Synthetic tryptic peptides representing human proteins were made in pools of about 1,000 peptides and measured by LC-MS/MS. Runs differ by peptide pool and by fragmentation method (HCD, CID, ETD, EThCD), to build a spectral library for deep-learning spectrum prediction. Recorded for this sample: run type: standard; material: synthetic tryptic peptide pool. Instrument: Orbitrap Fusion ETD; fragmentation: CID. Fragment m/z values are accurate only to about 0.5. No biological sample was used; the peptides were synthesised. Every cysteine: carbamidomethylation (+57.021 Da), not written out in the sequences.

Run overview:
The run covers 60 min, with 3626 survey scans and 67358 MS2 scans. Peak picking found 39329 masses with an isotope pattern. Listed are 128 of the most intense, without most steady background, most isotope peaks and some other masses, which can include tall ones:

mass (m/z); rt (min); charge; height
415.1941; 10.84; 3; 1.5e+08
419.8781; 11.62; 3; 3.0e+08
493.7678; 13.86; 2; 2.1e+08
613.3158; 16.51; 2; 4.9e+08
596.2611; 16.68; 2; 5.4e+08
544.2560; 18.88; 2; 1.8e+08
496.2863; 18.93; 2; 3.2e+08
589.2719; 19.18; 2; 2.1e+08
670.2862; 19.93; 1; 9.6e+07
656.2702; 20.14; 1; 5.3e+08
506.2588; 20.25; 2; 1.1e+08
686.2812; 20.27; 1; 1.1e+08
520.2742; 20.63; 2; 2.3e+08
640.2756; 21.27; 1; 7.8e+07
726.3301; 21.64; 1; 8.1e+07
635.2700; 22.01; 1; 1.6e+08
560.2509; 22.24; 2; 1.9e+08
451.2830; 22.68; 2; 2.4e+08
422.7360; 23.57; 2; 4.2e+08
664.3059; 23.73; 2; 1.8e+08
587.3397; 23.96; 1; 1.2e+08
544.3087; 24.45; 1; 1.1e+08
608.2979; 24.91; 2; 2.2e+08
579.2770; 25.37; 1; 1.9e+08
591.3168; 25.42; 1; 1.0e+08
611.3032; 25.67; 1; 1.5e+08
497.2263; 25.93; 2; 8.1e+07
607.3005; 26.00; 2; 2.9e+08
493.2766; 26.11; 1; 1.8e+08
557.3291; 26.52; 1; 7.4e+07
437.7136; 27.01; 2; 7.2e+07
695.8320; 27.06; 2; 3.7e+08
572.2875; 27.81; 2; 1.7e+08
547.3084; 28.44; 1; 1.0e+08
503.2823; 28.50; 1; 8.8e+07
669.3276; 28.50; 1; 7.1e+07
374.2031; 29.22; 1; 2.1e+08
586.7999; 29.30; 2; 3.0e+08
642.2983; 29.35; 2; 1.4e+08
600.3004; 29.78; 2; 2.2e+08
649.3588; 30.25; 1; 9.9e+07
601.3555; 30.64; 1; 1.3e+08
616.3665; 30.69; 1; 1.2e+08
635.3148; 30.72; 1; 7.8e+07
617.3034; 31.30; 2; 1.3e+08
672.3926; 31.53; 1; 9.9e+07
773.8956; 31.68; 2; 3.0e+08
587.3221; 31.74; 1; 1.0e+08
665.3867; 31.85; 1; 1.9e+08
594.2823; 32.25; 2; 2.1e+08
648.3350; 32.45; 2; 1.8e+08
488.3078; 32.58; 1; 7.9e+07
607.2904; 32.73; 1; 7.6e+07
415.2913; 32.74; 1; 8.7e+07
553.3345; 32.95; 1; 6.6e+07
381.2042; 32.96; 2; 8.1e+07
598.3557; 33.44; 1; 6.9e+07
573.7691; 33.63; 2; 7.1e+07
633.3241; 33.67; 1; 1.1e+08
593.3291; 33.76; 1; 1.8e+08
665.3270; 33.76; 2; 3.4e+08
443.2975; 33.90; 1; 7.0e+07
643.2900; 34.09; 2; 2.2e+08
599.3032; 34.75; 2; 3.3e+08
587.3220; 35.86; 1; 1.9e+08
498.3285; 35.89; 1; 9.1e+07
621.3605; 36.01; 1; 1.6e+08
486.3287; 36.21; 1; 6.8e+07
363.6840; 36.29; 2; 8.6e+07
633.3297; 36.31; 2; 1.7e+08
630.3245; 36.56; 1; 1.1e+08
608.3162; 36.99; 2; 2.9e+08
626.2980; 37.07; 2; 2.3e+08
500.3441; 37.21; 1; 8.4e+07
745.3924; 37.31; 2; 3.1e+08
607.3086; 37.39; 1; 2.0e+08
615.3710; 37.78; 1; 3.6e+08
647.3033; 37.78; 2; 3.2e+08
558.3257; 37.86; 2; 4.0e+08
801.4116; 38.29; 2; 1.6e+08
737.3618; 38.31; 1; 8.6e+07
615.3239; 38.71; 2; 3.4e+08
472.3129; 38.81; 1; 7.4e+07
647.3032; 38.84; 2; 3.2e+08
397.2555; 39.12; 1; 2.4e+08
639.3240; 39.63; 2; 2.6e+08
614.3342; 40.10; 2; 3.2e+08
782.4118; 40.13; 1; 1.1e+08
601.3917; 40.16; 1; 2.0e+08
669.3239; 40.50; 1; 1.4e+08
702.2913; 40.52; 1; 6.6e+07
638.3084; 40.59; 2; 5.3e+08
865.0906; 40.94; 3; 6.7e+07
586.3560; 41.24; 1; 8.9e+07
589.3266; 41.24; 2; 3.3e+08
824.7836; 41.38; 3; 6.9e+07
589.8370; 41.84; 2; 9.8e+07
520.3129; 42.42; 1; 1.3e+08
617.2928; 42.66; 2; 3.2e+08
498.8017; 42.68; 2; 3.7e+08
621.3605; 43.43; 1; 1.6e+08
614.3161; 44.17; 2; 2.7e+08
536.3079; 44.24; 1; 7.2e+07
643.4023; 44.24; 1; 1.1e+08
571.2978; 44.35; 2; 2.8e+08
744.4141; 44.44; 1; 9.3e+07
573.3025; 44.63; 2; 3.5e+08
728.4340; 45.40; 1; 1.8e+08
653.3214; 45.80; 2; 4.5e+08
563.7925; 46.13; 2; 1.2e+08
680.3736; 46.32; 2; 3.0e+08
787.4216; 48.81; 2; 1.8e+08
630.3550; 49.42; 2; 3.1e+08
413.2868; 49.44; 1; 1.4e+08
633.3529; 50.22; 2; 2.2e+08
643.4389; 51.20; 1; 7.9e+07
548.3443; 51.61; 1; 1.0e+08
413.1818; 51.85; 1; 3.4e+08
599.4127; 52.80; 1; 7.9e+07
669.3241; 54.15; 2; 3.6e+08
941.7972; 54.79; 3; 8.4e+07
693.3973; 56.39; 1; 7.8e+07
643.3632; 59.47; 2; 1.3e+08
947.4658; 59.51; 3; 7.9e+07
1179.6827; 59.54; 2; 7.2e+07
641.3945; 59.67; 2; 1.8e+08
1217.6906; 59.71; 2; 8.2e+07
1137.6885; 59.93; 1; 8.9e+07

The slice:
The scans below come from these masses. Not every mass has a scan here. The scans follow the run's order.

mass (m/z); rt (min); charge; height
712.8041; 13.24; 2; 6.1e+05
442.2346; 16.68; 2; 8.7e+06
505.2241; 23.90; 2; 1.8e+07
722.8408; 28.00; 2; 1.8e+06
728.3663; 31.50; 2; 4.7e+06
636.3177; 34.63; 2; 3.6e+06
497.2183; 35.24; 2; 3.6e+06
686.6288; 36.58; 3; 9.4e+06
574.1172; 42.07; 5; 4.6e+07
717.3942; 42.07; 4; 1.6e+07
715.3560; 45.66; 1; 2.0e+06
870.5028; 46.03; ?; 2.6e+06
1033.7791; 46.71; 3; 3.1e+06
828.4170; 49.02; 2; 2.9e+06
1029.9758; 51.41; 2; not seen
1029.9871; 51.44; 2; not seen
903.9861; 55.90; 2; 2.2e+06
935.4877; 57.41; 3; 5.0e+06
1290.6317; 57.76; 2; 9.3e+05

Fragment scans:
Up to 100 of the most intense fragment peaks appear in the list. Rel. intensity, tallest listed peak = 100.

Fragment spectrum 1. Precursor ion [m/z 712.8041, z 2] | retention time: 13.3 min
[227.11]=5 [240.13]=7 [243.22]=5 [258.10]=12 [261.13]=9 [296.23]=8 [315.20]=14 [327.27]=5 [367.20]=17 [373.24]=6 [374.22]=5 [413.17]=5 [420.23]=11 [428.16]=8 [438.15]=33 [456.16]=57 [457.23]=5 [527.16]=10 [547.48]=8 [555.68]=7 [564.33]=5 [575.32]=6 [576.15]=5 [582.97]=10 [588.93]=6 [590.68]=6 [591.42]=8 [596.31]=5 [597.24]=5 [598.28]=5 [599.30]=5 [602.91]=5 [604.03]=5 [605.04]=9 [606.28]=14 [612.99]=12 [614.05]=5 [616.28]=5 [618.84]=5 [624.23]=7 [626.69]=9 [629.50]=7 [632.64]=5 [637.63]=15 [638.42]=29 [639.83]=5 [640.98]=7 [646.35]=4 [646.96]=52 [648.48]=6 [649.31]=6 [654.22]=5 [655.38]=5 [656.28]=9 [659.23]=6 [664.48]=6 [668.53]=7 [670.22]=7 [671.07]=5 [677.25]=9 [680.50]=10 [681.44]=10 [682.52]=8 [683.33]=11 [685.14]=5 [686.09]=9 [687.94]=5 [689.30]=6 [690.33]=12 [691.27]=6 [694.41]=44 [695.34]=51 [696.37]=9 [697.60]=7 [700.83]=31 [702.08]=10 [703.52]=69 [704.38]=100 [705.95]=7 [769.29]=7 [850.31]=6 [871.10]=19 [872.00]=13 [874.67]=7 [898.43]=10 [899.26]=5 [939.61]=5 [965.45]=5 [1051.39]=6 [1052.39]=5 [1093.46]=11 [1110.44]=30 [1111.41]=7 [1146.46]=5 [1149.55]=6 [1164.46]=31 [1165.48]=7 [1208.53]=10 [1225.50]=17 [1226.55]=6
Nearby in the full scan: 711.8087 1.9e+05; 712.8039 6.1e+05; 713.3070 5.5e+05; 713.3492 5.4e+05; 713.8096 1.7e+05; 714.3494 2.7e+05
Annotation: 261.13: y2, 575.32: y5, 769.29: y7, 898.43: y8, 1110.44: y10, 1225.50: y11, 677.25: y12++, 315.20: b3, 527.16: b5, 656.28: b6, 850.31: b8, 1051.39: b10, 1164.46: b11, 582.97: b11++, 646.96: b12++, 1093.46: y10-NH3, 1208.53: y11-NH3, 1146.46: b11-H2O, 695.34: b7-H2O or y6-NH3, 703.52: prec-H2O++, 899.26: y8 13C, 1111.41: y10 13C, 1165.48: b11 13C, 1226.55: y11 13C
Assignment: AQDPDEGHNSIQN
Confidence in the match: 99%

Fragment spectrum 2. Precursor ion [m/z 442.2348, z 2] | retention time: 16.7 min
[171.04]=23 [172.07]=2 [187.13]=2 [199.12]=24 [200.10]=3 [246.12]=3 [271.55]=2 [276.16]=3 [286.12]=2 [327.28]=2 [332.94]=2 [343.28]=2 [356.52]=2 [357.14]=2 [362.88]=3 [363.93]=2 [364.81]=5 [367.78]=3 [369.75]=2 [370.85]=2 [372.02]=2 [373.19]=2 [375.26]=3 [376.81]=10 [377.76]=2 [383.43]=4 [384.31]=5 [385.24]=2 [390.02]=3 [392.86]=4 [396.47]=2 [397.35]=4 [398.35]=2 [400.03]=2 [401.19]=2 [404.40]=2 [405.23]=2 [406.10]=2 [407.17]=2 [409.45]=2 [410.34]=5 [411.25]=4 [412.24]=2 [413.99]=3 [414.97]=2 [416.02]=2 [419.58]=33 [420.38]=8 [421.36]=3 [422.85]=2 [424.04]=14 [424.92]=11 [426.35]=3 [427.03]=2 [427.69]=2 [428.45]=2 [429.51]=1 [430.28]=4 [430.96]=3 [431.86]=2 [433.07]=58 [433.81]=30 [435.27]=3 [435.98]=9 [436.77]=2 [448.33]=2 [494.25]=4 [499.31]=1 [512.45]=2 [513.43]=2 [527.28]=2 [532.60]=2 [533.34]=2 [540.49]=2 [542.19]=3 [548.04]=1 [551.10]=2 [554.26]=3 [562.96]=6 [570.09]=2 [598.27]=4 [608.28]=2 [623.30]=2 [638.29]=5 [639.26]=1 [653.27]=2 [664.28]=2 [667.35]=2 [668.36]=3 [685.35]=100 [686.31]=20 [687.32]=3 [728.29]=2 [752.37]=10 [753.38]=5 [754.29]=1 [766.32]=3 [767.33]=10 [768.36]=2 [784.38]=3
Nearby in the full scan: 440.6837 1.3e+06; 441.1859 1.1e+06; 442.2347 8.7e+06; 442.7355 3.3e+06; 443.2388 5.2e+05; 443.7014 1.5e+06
Annotation: 246.12: y2, 527.28: y5, 598.27: y6, 685.35: y7, 784.38: y8, 199.12: b2, 494.25: b5, 638.29: b7, 752.37: b8, 376.81: b8++, 766.32: y8-H2O, 767.33: y8-NH3, 171.04: a2, 433.07: prec-H2O++, 639.26: b7 13C, 686.31: y7 13C, 753.38: b8 13C, 768.36: y8-NH3 13C
Assignment: VVSAHGSNL
Confidence in the match: 99%

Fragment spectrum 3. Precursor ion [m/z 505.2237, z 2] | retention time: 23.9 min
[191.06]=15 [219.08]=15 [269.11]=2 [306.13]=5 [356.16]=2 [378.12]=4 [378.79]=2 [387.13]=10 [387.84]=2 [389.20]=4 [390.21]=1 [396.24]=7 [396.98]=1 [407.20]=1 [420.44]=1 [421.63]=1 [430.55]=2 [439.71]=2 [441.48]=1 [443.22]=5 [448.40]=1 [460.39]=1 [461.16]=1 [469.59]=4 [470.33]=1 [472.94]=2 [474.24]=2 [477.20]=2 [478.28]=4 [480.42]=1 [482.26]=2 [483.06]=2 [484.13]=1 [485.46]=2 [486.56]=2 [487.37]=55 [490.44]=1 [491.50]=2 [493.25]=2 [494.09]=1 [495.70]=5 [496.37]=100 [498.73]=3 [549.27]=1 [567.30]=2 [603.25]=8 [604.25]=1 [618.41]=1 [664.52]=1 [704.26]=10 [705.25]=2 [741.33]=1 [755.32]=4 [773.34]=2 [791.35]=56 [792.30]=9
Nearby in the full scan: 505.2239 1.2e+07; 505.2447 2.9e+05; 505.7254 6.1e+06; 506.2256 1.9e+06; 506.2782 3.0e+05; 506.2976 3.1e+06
Annotation: 269.11: y2, 356.16: y3, 443.22: y4, 603.25: y5, 704.26: y6, 791.35: y7, 396.24: y7++, 219.08: b2, 306.13: b3, 567.30: b5, 773.34: y7-H2O, 387.13: y7-H2O++, 389.20: b4-H2O, 191.06: a2, 496.37: prec-H2O++, 390.21: b4-H2O 13C, 604.25: y5 13C, 705.25: y6 13C, 792.30: y7 13C
Assignment: AFSTCSSHI
Confidence in the match: 70%
Close rivals: AFSTCSSHL (prob. 30%)
Leucine and isoleucine cannot be told apart here.

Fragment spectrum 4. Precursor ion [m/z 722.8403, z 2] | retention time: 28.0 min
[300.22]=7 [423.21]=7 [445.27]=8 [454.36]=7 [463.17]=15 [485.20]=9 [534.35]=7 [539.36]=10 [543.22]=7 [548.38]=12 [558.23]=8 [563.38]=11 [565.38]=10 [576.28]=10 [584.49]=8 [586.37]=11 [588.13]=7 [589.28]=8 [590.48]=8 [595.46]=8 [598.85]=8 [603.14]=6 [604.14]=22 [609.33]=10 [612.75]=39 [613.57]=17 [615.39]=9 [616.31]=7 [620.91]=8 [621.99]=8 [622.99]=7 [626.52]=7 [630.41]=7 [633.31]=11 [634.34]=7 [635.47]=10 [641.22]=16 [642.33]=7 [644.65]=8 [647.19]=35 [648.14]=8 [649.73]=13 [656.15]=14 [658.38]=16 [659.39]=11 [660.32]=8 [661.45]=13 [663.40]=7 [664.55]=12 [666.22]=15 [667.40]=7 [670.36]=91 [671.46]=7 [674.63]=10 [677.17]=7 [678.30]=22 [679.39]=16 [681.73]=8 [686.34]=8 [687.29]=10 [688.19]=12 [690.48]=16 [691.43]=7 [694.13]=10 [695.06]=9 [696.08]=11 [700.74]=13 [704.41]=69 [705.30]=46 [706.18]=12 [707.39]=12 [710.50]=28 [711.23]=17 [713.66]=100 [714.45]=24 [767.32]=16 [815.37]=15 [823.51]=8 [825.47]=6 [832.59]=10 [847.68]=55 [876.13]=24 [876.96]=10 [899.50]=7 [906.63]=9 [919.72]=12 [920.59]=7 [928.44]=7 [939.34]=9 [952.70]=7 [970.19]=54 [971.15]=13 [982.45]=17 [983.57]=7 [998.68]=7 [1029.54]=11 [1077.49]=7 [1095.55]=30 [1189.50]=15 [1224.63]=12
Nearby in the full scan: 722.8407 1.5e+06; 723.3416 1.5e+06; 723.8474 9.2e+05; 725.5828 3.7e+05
Annotation: 463.17: y4, 678.30: y7, 815.37: y8, 928.44: y9, 1029.54: y10, 1189.50: y11, 595.46: y11++, 630.41: b6, 767.32: b7, 982.45: b10, 1095.55: b11, 1224.63: b12, 612.75: b12++, 670.36: b13++, 1077.49: b11-H2O, 713.66: prec-H2O++, 983.57: b10 13C
Assignment: VGVCTLHGGTLEDS
Confidence in the match: 99%

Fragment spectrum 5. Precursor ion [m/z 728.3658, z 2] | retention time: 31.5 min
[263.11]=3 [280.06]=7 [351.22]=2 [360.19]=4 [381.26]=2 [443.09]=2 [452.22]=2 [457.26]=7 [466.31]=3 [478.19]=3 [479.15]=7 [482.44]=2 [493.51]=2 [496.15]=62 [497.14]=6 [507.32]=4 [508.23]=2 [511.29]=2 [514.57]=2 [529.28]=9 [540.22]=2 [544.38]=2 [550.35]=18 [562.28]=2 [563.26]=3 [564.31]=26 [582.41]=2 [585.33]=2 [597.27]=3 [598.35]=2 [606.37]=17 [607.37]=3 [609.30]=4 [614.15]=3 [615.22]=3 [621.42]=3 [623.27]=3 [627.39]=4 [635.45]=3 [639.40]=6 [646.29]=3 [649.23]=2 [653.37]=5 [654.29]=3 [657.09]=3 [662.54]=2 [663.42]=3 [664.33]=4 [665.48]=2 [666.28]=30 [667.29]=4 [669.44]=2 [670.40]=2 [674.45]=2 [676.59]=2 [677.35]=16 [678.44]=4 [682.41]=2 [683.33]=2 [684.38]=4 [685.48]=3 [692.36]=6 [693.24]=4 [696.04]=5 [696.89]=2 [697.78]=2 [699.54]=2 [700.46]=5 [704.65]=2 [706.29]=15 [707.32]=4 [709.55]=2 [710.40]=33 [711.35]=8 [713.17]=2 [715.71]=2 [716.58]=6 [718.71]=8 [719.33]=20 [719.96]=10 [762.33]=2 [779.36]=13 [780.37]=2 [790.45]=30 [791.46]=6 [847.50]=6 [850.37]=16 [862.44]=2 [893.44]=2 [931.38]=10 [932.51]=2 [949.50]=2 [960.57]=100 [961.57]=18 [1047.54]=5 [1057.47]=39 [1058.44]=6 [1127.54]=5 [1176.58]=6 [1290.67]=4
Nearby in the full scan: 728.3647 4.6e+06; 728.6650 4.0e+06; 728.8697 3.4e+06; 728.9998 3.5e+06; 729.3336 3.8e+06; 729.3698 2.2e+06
Annotation: 280.06: y2, 496.15: y4, 609.30: y5, 666.28: y6, 779.36: y7, 850.37: y8, 949.50: y9, 507.32: b4, 606.37: b5, 677.35: b6, 790.45: b7, 847.50: b8, 960.57: b9, 1047.54: b10, 1176.58: b11, 1290.67: b12, 263.11: y2-NH3, 478.19: y4-H2O, 649.23: y6-NH3, 762.33: y7-NH3, 931.38: y9-H2O, 351.22: a3, 719.33: prec-H2O++, 497.14: y4 13C, 607.37: b5 13C, 667.29: y6 13C, 678.44: b6 13C, 780.37: y7 13C, 791.46: b7 13C, 961.57: b9 13C
Assignment: HIQQVALGISENM(ox)
Confidence in the match: 99%

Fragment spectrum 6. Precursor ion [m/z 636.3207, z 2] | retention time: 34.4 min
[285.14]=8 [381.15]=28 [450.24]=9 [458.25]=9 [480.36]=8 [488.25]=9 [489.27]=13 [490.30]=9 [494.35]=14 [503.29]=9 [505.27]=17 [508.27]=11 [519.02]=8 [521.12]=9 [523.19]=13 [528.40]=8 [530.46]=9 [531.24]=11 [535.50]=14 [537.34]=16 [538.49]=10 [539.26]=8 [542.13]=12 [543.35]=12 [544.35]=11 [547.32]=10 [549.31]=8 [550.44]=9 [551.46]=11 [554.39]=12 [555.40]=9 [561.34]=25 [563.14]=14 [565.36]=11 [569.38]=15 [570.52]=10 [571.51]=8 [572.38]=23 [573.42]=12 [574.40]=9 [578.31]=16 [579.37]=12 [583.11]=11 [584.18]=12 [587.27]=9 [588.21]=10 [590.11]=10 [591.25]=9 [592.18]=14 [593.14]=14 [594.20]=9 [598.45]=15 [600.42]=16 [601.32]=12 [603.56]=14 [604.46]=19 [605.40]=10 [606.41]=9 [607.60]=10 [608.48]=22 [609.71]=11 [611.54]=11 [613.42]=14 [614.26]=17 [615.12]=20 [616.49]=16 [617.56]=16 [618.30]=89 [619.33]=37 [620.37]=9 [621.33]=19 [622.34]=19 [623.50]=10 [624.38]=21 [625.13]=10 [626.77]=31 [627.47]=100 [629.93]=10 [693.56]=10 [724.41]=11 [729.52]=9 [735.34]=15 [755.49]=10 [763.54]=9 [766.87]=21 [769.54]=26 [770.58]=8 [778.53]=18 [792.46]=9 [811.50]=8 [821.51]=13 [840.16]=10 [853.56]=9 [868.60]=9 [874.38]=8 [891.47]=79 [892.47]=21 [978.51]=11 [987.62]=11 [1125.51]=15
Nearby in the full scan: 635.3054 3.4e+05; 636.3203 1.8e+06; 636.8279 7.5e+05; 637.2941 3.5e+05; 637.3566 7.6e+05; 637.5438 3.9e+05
Annotation: 381.15: y3, 480.36: y4, 537.34: y5, 778.53: y7, 892.47: y8, 494.35: b4, 622.34: b5, 735.34: b6, 792.46: b7, 891.47: b8, 978.51: b9, 1125.51: b10, 627.47: prec-H2O++, 623.50: b5 13C
Assignment: HIENQLGVSFQ
Confidence in the match: 99%

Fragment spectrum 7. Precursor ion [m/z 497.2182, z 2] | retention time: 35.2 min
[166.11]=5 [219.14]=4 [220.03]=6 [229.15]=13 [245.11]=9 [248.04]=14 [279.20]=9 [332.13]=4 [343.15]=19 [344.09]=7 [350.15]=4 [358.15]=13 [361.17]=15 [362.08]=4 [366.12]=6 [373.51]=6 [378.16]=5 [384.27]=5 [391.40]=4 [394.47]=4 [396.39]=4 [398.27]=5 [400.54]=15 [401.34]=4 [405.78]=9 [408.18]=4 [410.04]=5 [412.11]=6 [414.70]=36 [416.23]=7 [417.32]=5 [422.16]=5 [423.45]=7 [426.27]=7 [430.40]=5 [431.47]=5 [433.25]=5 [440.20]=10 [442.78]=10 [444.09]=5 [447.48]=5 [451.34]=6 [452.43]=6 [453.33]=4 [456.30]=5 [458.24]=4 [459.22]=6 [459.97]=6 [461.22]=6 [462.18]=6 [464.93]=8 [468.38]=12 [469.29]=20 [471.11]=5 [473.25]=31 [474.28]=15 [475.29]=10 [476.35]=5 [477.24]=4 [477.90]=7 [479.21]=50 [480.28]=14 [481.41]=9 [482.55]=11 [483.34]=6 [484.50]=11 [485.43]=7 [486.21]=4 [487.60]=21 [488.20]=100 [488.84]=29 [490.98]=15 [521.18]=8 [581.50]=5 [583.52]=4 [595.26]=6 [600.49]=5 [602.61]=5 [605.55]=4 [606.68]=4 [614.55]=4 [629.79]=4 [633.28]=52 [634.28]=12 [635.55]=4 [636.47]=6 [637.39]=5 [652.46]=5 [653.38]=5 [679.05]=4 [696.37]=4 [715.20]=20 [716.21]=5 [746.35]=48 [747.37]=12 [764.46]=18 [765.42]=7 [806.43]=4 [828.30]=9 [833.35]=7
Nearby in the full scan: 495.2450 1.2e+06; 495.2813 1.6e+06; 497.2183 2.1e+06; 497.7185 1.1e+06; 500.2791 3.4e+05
Annotation: 166.11: y1, 279.20: y2, 416.23: y3, 473.25: y4, 633.28: y5, 746.35: y6, 833.35: y7, 248.04: b2, 361.17: b3, 521.18: b4, 715.20: b6, 358.15: b6++, 828.30: b7, 414.70: b7++, 343.15: b3-H2O, 220.03: a2, 488.20: prec-H2O++, 362.08: b3 13C, 634.28: y5 13C, 716.21: b6 13C, 747.37: y6 13C
Assignment: CSICGHLF
Confidence in the match: 99%

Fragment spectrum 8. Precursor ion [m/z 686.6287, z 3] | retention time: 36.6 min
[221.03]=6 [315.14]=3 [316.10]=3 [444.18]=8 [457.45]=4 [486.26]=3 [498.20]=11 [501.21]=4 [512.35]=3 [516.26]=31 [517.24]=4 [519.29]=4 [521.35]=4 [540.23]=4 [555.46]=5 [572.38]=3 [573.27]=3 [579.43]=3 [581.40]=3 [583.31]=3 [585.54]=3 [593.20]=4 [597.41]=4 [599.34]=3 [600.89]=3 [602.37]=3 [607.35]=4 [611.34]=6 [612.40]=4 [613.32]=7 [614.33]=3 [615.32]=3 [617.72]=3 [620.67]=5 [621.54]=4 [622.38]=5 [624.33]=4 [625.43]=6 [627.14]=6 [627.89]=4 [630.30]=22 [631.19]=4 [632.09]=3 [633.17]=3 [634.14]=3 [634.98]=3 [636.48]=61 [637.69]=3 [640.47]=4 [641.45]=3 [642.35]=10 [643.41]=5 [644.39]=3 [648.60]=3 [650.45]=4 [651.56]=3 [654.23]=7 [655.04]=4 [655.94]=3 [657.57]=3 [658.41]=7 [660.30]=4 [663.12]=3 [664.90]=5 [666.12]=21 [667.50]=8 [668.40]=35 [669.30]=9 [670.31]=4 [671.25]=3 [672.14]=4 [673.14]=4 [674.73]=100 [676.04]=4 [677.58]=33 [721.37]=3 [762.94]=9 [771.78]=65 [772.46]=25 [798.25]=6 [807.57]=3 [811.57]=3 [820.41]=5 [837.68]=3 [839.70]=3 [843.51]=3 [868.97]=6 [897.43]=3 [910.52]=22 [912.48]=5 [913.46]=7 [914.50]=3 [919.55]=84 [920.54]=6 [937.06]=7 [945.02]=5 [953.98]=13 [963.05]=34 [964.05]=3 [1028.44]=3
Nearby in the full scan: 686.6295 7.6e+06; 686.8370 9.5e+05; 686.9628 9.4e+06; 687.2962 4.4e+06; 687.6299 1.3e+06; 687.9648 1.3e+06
Annotation: 221.03: y2, 516.26: y5, 630.30: y16+++, 913.46: b8, 1028.44: b9, 771.78: b13++, 919.55: b16++, 963.05: b17++, 642.35: b17+++, 498.20: y5-H2O, 762.94: b13-H2O++, 910.52: b16-H2O++, 953.98: b17-H2O++, 517.24: y5 13C, 914.50: b8 13C
Assignment: LGDIHFDDDEHFTPPTSD
Confidence in the match: 99%

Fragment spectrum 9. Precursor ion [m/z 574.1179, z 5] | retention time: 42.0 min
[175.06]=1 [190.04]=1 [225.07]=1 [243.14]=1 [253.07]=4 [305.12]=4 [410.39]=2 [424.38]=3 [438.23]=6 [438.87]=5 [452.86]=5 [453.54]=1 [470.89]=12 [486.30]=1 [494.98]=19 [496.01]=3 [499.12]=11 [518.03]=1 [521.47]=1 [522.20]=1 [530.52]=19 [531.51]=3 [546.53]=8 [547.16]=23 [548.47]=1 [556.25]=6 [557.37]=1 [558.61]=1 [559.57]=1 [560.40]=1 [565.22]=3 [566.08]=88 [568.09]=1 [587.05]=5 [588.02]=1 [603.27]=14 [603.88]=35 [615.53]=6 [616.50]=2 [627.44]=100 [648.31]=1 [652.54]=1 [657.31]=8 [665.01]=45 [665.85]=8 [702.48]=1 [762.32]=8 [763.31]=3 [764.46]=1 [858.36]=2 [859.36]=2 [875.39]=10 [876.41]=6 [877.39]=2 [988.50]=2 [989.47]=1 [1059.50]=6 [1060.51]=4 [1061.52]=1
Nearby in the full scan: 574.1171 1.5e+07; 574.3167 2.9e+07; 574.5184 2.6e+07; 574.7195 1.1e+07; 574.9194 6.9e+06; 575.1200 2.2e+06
Annotation: 546.53: y14+++, 566.08: y15+++, 603.27: y16+++, 627.44: y17+++, 665.01: y18+++, 762.32: b6, 875.39: b7, 988.50: b8, 494.98: b8++, 1059.50: b9, 530.52: b9++, 858.36: b7-NH3, 763.31: b6 13C, 859.36: b7-NH3 13C, 876.41: b7 13C, 989.47: b8 13C, 1060.51: b9 13C
Assignment: LENYQNLLALGPPLHKPDVISHLER
Confidence in the match: 90%

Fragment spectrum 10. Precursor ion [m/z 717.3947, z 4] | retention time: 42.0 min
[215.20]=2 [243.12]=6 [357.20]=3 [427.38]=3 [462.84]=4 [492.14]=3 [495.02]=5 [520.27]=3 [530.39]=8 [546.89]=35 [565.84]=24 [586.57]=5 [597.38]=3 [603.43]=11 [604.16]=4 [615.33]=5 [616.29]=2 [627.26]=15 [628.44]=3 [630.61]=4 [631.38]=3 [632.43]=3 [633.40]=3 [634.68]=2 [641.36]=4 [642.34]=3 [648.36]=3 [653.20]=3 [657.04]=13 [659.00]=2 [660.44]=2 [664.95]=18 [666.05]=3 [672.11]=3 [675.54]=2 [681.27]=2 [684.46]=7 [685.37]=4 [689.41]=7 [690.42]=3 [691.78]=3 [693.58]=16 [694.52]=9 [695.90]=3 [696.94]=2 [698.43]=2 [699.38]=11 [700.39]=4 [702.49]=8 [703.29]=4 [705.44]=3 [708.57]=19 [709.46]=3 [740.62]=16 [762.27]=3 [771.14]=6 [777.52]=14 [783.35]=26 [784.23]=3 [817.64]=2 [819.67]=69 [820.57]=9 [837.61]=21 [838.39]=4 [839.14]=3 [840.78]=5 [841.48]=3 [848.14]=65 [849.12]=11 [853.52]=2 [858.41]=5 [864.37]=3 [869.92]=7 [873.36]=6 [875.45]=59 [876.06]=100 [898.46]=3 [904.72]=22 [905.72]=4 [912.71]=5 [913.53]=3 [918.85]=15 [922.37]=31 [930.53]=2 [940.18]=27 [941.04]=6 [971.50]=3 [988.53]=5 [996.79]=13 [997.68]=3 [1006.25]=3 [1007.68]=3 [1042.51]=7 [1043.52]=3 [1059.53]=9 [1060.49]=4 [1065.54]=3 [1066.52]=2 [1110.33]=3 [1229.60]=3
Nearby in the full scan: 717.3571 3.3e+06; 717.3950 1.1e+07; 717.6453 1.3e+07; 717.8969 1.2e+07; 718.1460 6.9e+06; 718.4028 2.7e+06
The same neutral mass as scan 9, in a different charge state and at about the same time. Shared peaks include scan 9's b7, b8, b9, y14+++, y15+++, y16+++, y17+++ and y18+++.
Annotation: 641.36: y5, 853.52: y7, 1065.54: y9, 819.67: y14++, 546.89: y14+++, 848.14: y15++, 565.84: y15+++, 904.72: y16++, 603.43: y16+++, 940.18: y17++, 627.26: y17+++, 996.79: y18++, 664.95: y18+++, 702.49: y19+++, 740.62: y20+++, 783.35: y21+++, 918.85: y24+++, 243.12: b2, 357.20: b3, 520.27: b4, 648.36: b5, 875.45: b7, 988.53: b8, 1059.53: b9, 1229.60: b11, 215.20: a2, 837.61: b15++ or y22+++, 1060.49: b9 13C, 1066.52: y9 13C
Assignment: LENYQNLLALGPPLHKPDVISHLER
Confidence in the match: 99%

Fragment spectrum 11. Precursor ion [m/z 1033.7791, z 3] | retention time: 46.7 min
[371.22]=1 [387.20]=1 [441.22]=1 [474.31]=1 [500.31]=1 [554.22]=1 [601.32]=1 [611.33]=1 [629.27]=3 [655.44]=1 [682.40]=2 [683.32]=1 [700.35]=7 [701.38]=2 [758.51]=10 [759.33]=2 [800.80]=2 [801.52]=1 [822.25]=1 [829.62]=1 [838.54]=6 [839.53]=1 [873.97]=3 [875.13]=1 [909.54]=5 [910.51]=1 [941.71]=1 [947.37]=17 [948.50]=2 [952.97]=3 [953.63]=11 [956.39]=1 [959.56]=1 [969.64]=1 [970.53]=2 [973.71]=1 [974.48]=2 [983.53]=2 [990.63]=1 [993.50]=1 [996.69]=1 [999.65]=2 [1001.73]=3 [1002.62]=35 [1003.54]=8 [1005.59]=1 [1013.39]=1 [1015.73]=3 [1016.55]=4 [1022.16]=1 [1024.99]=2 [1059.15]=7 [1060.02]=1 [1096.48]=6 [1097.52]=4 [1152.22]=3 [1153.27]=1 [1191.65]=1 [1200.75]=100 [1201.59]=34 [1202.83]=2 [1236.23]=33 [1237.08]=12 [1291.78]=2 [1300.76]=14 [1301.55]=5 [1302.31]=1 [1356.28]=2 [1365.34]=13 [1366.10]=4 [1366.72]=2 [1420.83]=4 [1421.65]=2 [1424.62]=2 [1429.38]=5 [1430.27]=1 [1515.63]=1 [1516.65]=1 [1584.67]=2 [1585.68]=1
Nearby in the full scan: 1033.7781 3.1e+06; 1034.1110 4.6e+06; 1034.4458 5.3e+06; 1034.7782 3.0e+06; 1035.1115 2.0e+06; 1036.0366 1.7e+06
Annotation: 758.51: y11++, 838.54: y12++, 873.97: y13++, 909.54: y14++, 1002.62: y16++, 1059.15: y17++, 1152.22: y18++, 1200.75: y19++, 800.80: y19+++, 1236.23: y20++, 1300.76: y21++, 1365.34: y22++, 1429.38: y23++, 629.27: b5, 1096.48: b9, 1291.78: y21-H2O++, 947.37: y23-H2O+++, 682.40: b6-H2O, 1097.52: b9 13C
Assignment: LEQEEAPWIGEAACPGCHCWEDIWR
Confidence in the match: 99%

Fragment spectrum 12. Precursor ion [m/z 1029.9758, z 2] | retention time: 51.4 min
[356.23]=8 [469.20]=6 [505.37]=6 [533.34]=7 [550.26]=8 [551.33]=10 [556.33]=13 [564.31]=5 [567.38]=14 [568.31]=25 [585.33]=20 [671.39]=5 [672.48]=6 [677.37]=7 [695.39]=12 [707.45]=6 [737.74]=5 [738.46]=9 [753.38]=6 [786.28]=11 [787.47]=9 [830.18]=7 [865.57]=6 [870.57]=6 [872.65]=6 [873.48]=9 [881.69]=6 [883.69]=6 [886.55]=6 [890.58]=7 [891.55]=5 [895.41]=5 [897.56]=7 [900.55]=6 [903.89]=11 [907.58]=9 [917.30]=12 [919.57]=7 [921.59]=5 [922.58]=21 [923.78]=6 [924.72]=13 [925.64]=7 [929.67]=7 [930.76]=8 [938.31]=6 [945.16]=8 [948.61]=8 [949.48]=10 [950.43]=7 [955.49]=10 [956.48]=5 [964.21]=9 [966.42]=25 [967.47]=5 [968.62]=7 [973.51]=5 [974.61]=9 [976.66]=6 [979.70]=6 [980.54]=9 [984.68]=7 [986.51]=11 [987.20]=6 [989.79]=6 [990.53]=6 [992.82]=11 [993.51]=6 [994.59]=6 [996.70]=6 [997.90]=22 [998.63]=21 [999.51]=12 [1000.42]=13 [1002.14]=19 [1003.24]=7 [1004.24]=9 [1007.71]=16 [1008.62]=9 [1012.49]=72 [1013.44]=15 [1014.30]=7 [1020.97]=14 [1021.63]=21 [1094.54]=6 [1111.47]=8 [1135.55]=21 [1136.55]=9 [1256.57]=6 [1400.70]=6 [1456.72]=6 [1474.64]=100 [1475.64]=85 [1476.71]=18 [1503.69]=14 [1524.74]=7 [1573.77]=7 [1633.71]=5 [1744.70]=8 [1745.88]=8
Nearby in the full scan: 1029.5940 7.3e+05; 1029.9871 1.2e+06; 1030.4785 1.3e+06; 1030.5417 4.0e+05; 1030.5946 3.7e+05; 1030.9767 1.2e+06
Annotation: 556.33: y5, 671.39: y6, 786.28: y7, 949.48: y8, 1135.55: y9, 1474.64: y12, 1573.77: y13, 922.58: y16++, 585.33: b6, 1503.69: b13, 1456.72: y12-H2O, 964.21: y17-H2O++, 469.20: b5-NH3, 567.38: b6-H2O, 568.31: b6-NH3, 907.58: b9-NH3, 1256.57: b11-NH3, 1633.71: b14-NH3, 1020.97: prec-H2O++, 950.43: y8 13C, 1136.55: y9 13C, 1475.64: y12 13C
Assignment: NTVGNVPLEWYDDFPHVG
Confidence in the match: 90%

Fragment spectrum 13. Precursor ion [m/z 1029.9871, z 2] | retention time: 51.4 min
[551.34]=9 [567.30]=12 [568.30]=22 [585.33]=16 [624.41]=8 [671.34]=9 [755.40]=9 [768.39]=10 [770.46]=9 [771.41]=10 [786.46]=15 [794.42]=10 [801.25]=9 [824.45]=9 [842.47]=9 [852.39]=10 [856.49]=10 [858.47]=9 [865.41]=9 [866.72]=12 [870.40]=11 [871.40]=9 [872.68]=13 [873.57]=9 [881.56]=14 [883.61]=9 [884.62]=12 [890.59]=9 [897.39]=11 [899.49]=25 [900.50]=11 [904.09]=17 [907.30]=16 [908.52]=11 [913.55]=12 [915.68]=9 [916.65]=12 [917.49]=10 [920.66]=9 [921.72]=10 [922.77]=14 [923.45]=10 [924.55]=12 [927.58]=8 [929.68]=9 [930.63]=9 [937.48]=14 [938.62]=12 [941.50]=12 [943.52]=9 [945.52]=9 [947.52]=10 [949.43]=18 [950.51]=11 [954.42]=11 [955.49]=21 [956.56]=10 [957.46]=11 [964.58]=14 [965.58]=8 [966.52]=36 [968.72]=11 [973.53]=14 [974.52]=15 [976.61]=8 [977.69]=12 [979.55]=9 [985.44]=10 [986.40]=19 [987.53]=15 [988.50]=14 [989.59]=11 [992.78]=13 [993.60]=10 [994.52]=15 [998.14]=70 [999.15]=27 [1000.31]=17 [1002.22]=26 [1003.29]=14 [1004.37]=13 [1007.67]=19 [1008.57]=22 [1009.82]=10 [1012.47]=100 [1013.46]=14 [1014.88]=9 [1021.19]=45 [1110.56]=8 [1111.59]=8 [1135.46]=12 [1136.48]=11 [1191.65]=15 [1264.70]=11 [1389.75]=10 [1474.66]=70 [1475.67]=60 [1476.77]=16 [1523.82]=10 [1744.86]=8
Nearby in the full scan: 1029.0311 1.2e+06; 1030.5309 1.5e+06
Same precursor as scan 12 and at about the same time. Shared peaks include scan 12's b6, y6, y7, y8, y9 and y12.
Annotation: 671.34: y6, 786.46: y7, 949.43: y8, 1135.46: y9, 1264.70: y10, 1474.66: y12, 1744.86: y15, 585.33: b6, 924.55: b9, 1110.56: b10, 768.39: y7-H2O, 567.30: b6-H2O, 568.30: b6-NH3 or y9++, 1021.19: prec-H2O++, 950.51: y8 13C, 1136.48: y9 13C, 1475.67: y12 13C
Assignment: NTVGNVPLEWYDDFPHVG
Confidence in the match: 90%

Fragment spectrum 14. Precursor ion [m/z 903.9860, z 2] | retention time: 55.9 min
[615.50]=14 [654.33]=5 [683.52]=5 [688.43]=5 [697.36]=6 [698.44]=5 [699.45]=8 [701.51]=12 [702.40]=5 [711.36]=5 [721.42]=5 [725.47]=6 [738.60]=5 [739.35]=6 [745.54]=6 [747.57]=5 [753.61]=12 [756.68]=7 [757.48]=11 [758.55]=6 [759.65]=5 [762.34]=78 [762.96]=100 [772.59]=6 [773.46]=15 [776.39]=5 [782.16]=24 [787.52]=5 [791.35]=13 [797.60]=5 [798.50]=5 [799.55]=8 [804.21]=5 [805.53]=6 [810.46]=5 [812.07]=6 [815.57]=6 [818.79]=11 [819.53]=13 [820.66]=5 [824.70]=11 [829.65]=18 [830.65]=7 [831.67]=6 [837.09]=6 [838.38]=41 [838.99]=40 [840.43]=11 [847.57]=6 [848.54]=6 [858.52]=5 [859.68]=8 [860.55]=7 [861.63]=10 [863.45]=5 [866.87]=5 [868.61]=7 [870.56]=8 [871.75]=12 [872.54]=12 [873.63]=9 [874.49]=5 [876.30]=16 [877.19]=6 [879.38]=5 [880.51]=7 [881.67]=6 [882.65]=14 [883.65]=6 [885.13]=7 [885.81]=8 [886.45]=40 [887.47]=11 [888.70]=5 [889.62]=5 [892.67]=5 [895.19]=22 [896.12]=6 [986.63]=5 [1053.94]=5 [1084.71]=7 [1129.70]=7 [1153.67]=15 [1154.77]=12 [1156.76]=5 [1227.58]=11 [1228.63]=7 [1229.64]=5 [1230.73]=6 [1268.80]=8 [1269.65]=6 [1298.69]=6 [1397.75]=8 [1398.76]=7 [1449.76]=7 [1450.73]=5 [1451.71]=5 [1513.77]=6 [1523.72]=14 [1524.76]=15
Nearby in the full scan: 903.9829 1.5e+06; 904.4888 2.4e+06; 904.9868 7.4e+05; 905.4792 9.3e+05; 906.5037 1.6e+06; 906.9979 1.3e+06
Annotation: 654.33: y5, 880.51: y7, 1227.58: y10, 1298.69: y11, 1523.72: y13, 762.34: y13++, 818.79: y14++, 1153.67: b11, 1268.80: b12, 1397.75: b13, 838.38: b15++, 753.61: y13-H2O++, 773.46: b8-NH3, 895.19: prec-H2O++, 1154.77: b11 13C, 1228.63: y10 13C, 1269.65: b12 13C, 1398.76: b13 13C, 1524.76: y13 13C
Assignment: GIIPQAPLHLLDEDYL
Confidence in the match: 99%

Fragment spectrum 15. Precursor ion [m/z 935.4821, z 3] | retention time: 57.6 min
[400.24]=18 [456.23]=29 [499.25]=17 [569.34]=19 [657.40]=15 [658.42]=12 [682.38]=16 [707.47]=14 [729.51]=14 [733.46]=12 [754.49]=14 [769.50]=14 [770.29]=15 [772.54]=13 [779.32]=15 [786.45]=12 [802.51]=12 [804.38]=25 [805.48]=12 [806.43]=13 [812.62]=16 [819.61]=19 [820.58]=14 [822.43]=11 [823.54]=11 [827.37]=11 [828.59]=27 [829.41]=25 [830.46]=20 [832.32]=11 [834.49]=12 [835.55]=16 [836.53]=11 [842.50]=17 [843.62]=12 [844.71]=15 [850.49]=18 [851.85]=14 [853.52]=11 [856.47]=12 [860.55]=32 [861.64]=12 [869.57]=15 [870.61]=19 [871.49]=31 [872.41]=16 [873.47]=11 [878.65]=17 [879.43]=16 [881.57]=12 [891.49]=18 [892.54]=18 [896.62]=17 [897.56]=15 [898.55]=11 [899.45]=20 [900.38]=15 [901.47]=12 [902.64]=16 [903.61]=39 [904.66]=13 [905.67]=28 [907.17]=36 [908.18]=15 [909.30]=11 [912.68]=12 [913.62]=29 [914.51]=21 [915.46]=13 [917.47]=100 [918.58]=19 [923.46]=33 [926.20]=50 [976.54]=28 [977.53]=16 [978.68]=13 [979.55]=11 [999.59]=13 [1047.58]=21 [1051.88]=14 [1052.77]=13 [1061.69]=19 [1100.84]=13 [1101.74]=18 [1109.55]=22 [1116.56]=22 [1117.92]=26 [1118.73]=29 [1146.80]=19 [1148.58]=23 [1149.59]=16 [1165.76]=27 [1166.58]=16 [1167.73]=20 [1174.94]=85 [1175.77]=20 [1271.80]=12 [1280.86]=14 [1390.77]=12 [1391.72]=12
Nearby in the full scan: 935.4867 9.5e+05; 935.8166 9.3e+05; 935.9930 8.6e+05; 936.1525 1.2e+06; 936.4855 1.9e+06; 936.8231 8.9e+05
Annotation: 456.23: y4, 569.34: y5, 682.38: y6, 976.54: y8, 1047.58: y9, 1148.58: y10, 827.37: y15++, 1101.74: y20++, 707.47: b12++, 1118.73: b20++, 1174.94: b21++, 977.53: y8 13C, 1149.59: y10 13C
Assignment: ELSSWVLAQHYVGN(deam)ATAFFILPDPK
Confidence in the match: 55%
Close rivals: ELSSWVLAQ(deam)HYVGNATAFFILPDPK (prob. 25%); other (prob. 20%)
Same sequence; the site is what is uncertain.

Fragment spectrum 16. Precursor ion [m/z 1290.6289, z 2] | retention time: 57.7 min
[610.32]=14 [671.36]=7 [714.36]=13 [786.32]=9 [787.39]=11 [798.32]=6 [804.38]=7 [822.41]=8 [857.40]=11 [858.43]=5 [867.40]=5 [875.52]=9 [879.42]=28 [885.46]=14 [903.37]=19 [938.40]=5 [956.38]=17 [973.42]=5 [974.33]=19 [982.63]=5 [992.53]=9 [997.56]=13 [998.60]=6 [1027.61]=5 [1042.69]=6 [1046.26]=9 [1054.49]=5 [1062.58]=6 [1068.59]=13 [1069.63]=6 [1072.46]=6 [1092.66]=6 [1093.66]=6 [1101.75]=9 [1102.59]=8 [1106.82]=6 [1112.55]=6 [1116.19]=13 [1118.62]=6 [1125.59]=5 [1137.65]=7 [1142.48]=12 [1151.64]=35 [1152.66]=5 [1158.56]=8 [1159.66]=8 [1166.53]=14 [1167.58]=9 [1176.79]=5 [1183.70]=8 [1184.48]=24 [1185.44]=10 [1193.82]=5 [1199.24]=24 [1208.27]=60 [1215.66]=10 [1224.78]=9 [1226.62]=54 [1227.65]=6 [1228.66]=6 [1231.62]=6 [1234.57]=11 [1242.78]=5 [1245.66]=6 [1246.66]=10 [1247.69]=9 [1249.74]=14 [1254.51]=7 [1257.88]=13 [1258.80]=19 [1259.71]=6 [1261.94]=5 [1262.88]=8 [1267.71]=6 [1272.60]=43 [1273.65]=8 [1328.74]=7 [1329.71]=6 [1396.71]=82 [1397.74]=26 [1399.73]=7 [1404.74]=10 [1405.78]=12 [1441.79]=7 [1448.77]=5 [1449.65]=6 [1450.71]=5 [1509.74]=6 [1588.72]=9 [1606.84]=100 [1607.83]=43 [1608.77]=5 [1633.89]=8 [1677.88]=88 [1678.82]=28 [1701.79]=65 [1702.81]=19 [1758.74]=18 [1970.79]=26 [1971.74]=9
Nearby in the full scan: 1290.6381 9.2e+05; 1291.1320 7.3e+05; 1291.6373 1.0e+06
Annotation: 610.32: y5, 822.41: y7, 879.42: y8, 992.53: y9, 1396.71: y13, 1509.74: y14, 1606.84: y15, 1677.88: y16, 1183.70: y22++, 903.37: b8, 974.33: b9, 1184.48: b11, 1588.72: b15, 1701.79: b16, 1758.74: b17, 1970.79: b19, 1116.19: b21++, 1151.64: b22++, 1208.27: b23++, 786.32: b7-H2O, 885.46: b8-H2O, 956.38: b9-H2O, 1166.53: b11-H2O, 1167.58: b11-H2O 13C, 1185.44: b11 13C, 1397.74: y13 13C, 1607.83: y15 13C, 1678.82: y16 13C, 1702.81: b16 13C, 1971.74: b19 13C
Assignment: VDDEEDTVAPLPGHLLGPDPYALF
Confidence in the match: 99%

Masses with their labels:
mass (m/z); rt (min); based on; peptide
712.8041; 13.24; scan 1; AQDPDEGHNSIQN
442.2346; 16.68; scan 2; VVSAHGSNL
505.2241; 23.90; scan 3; AFSTCSSHI (I or L uncertain)
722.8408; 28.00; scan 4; VGVCTLHGGTLEDS
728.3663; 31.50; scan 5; HIQQVALGISENM(ox)
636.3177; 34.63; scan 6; HIENQLGVSFQ
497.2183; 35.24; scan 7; CSICGHLF
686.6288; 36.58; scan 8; LGDIHFDDDEHFTPPTSD
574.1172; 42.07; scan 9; LENYQNLLALGPPLHKPDVISHLER
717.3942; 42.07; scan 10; LENYQNLLALGPPLHKPDVISHLER
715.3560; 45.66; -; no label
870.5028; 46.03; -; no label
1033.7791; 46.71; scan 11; LEQEEAPWIGEAACPGCHCWEDIWR
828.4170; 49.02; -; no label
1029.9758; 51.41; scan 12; NTVGNVPLEWYDDFPHVG
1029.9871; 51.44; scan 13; NTVGNVPLEWYDDFPHVG
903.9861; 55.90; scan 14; GIIPQAPLHLLDEDYL
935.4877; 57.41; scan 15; ELSSWVLAQHYVGN(deam)ATAFFILPDPK (uncertain)
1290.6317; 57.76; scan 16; VDDEEDTVAPLPGHLLGPDPYALF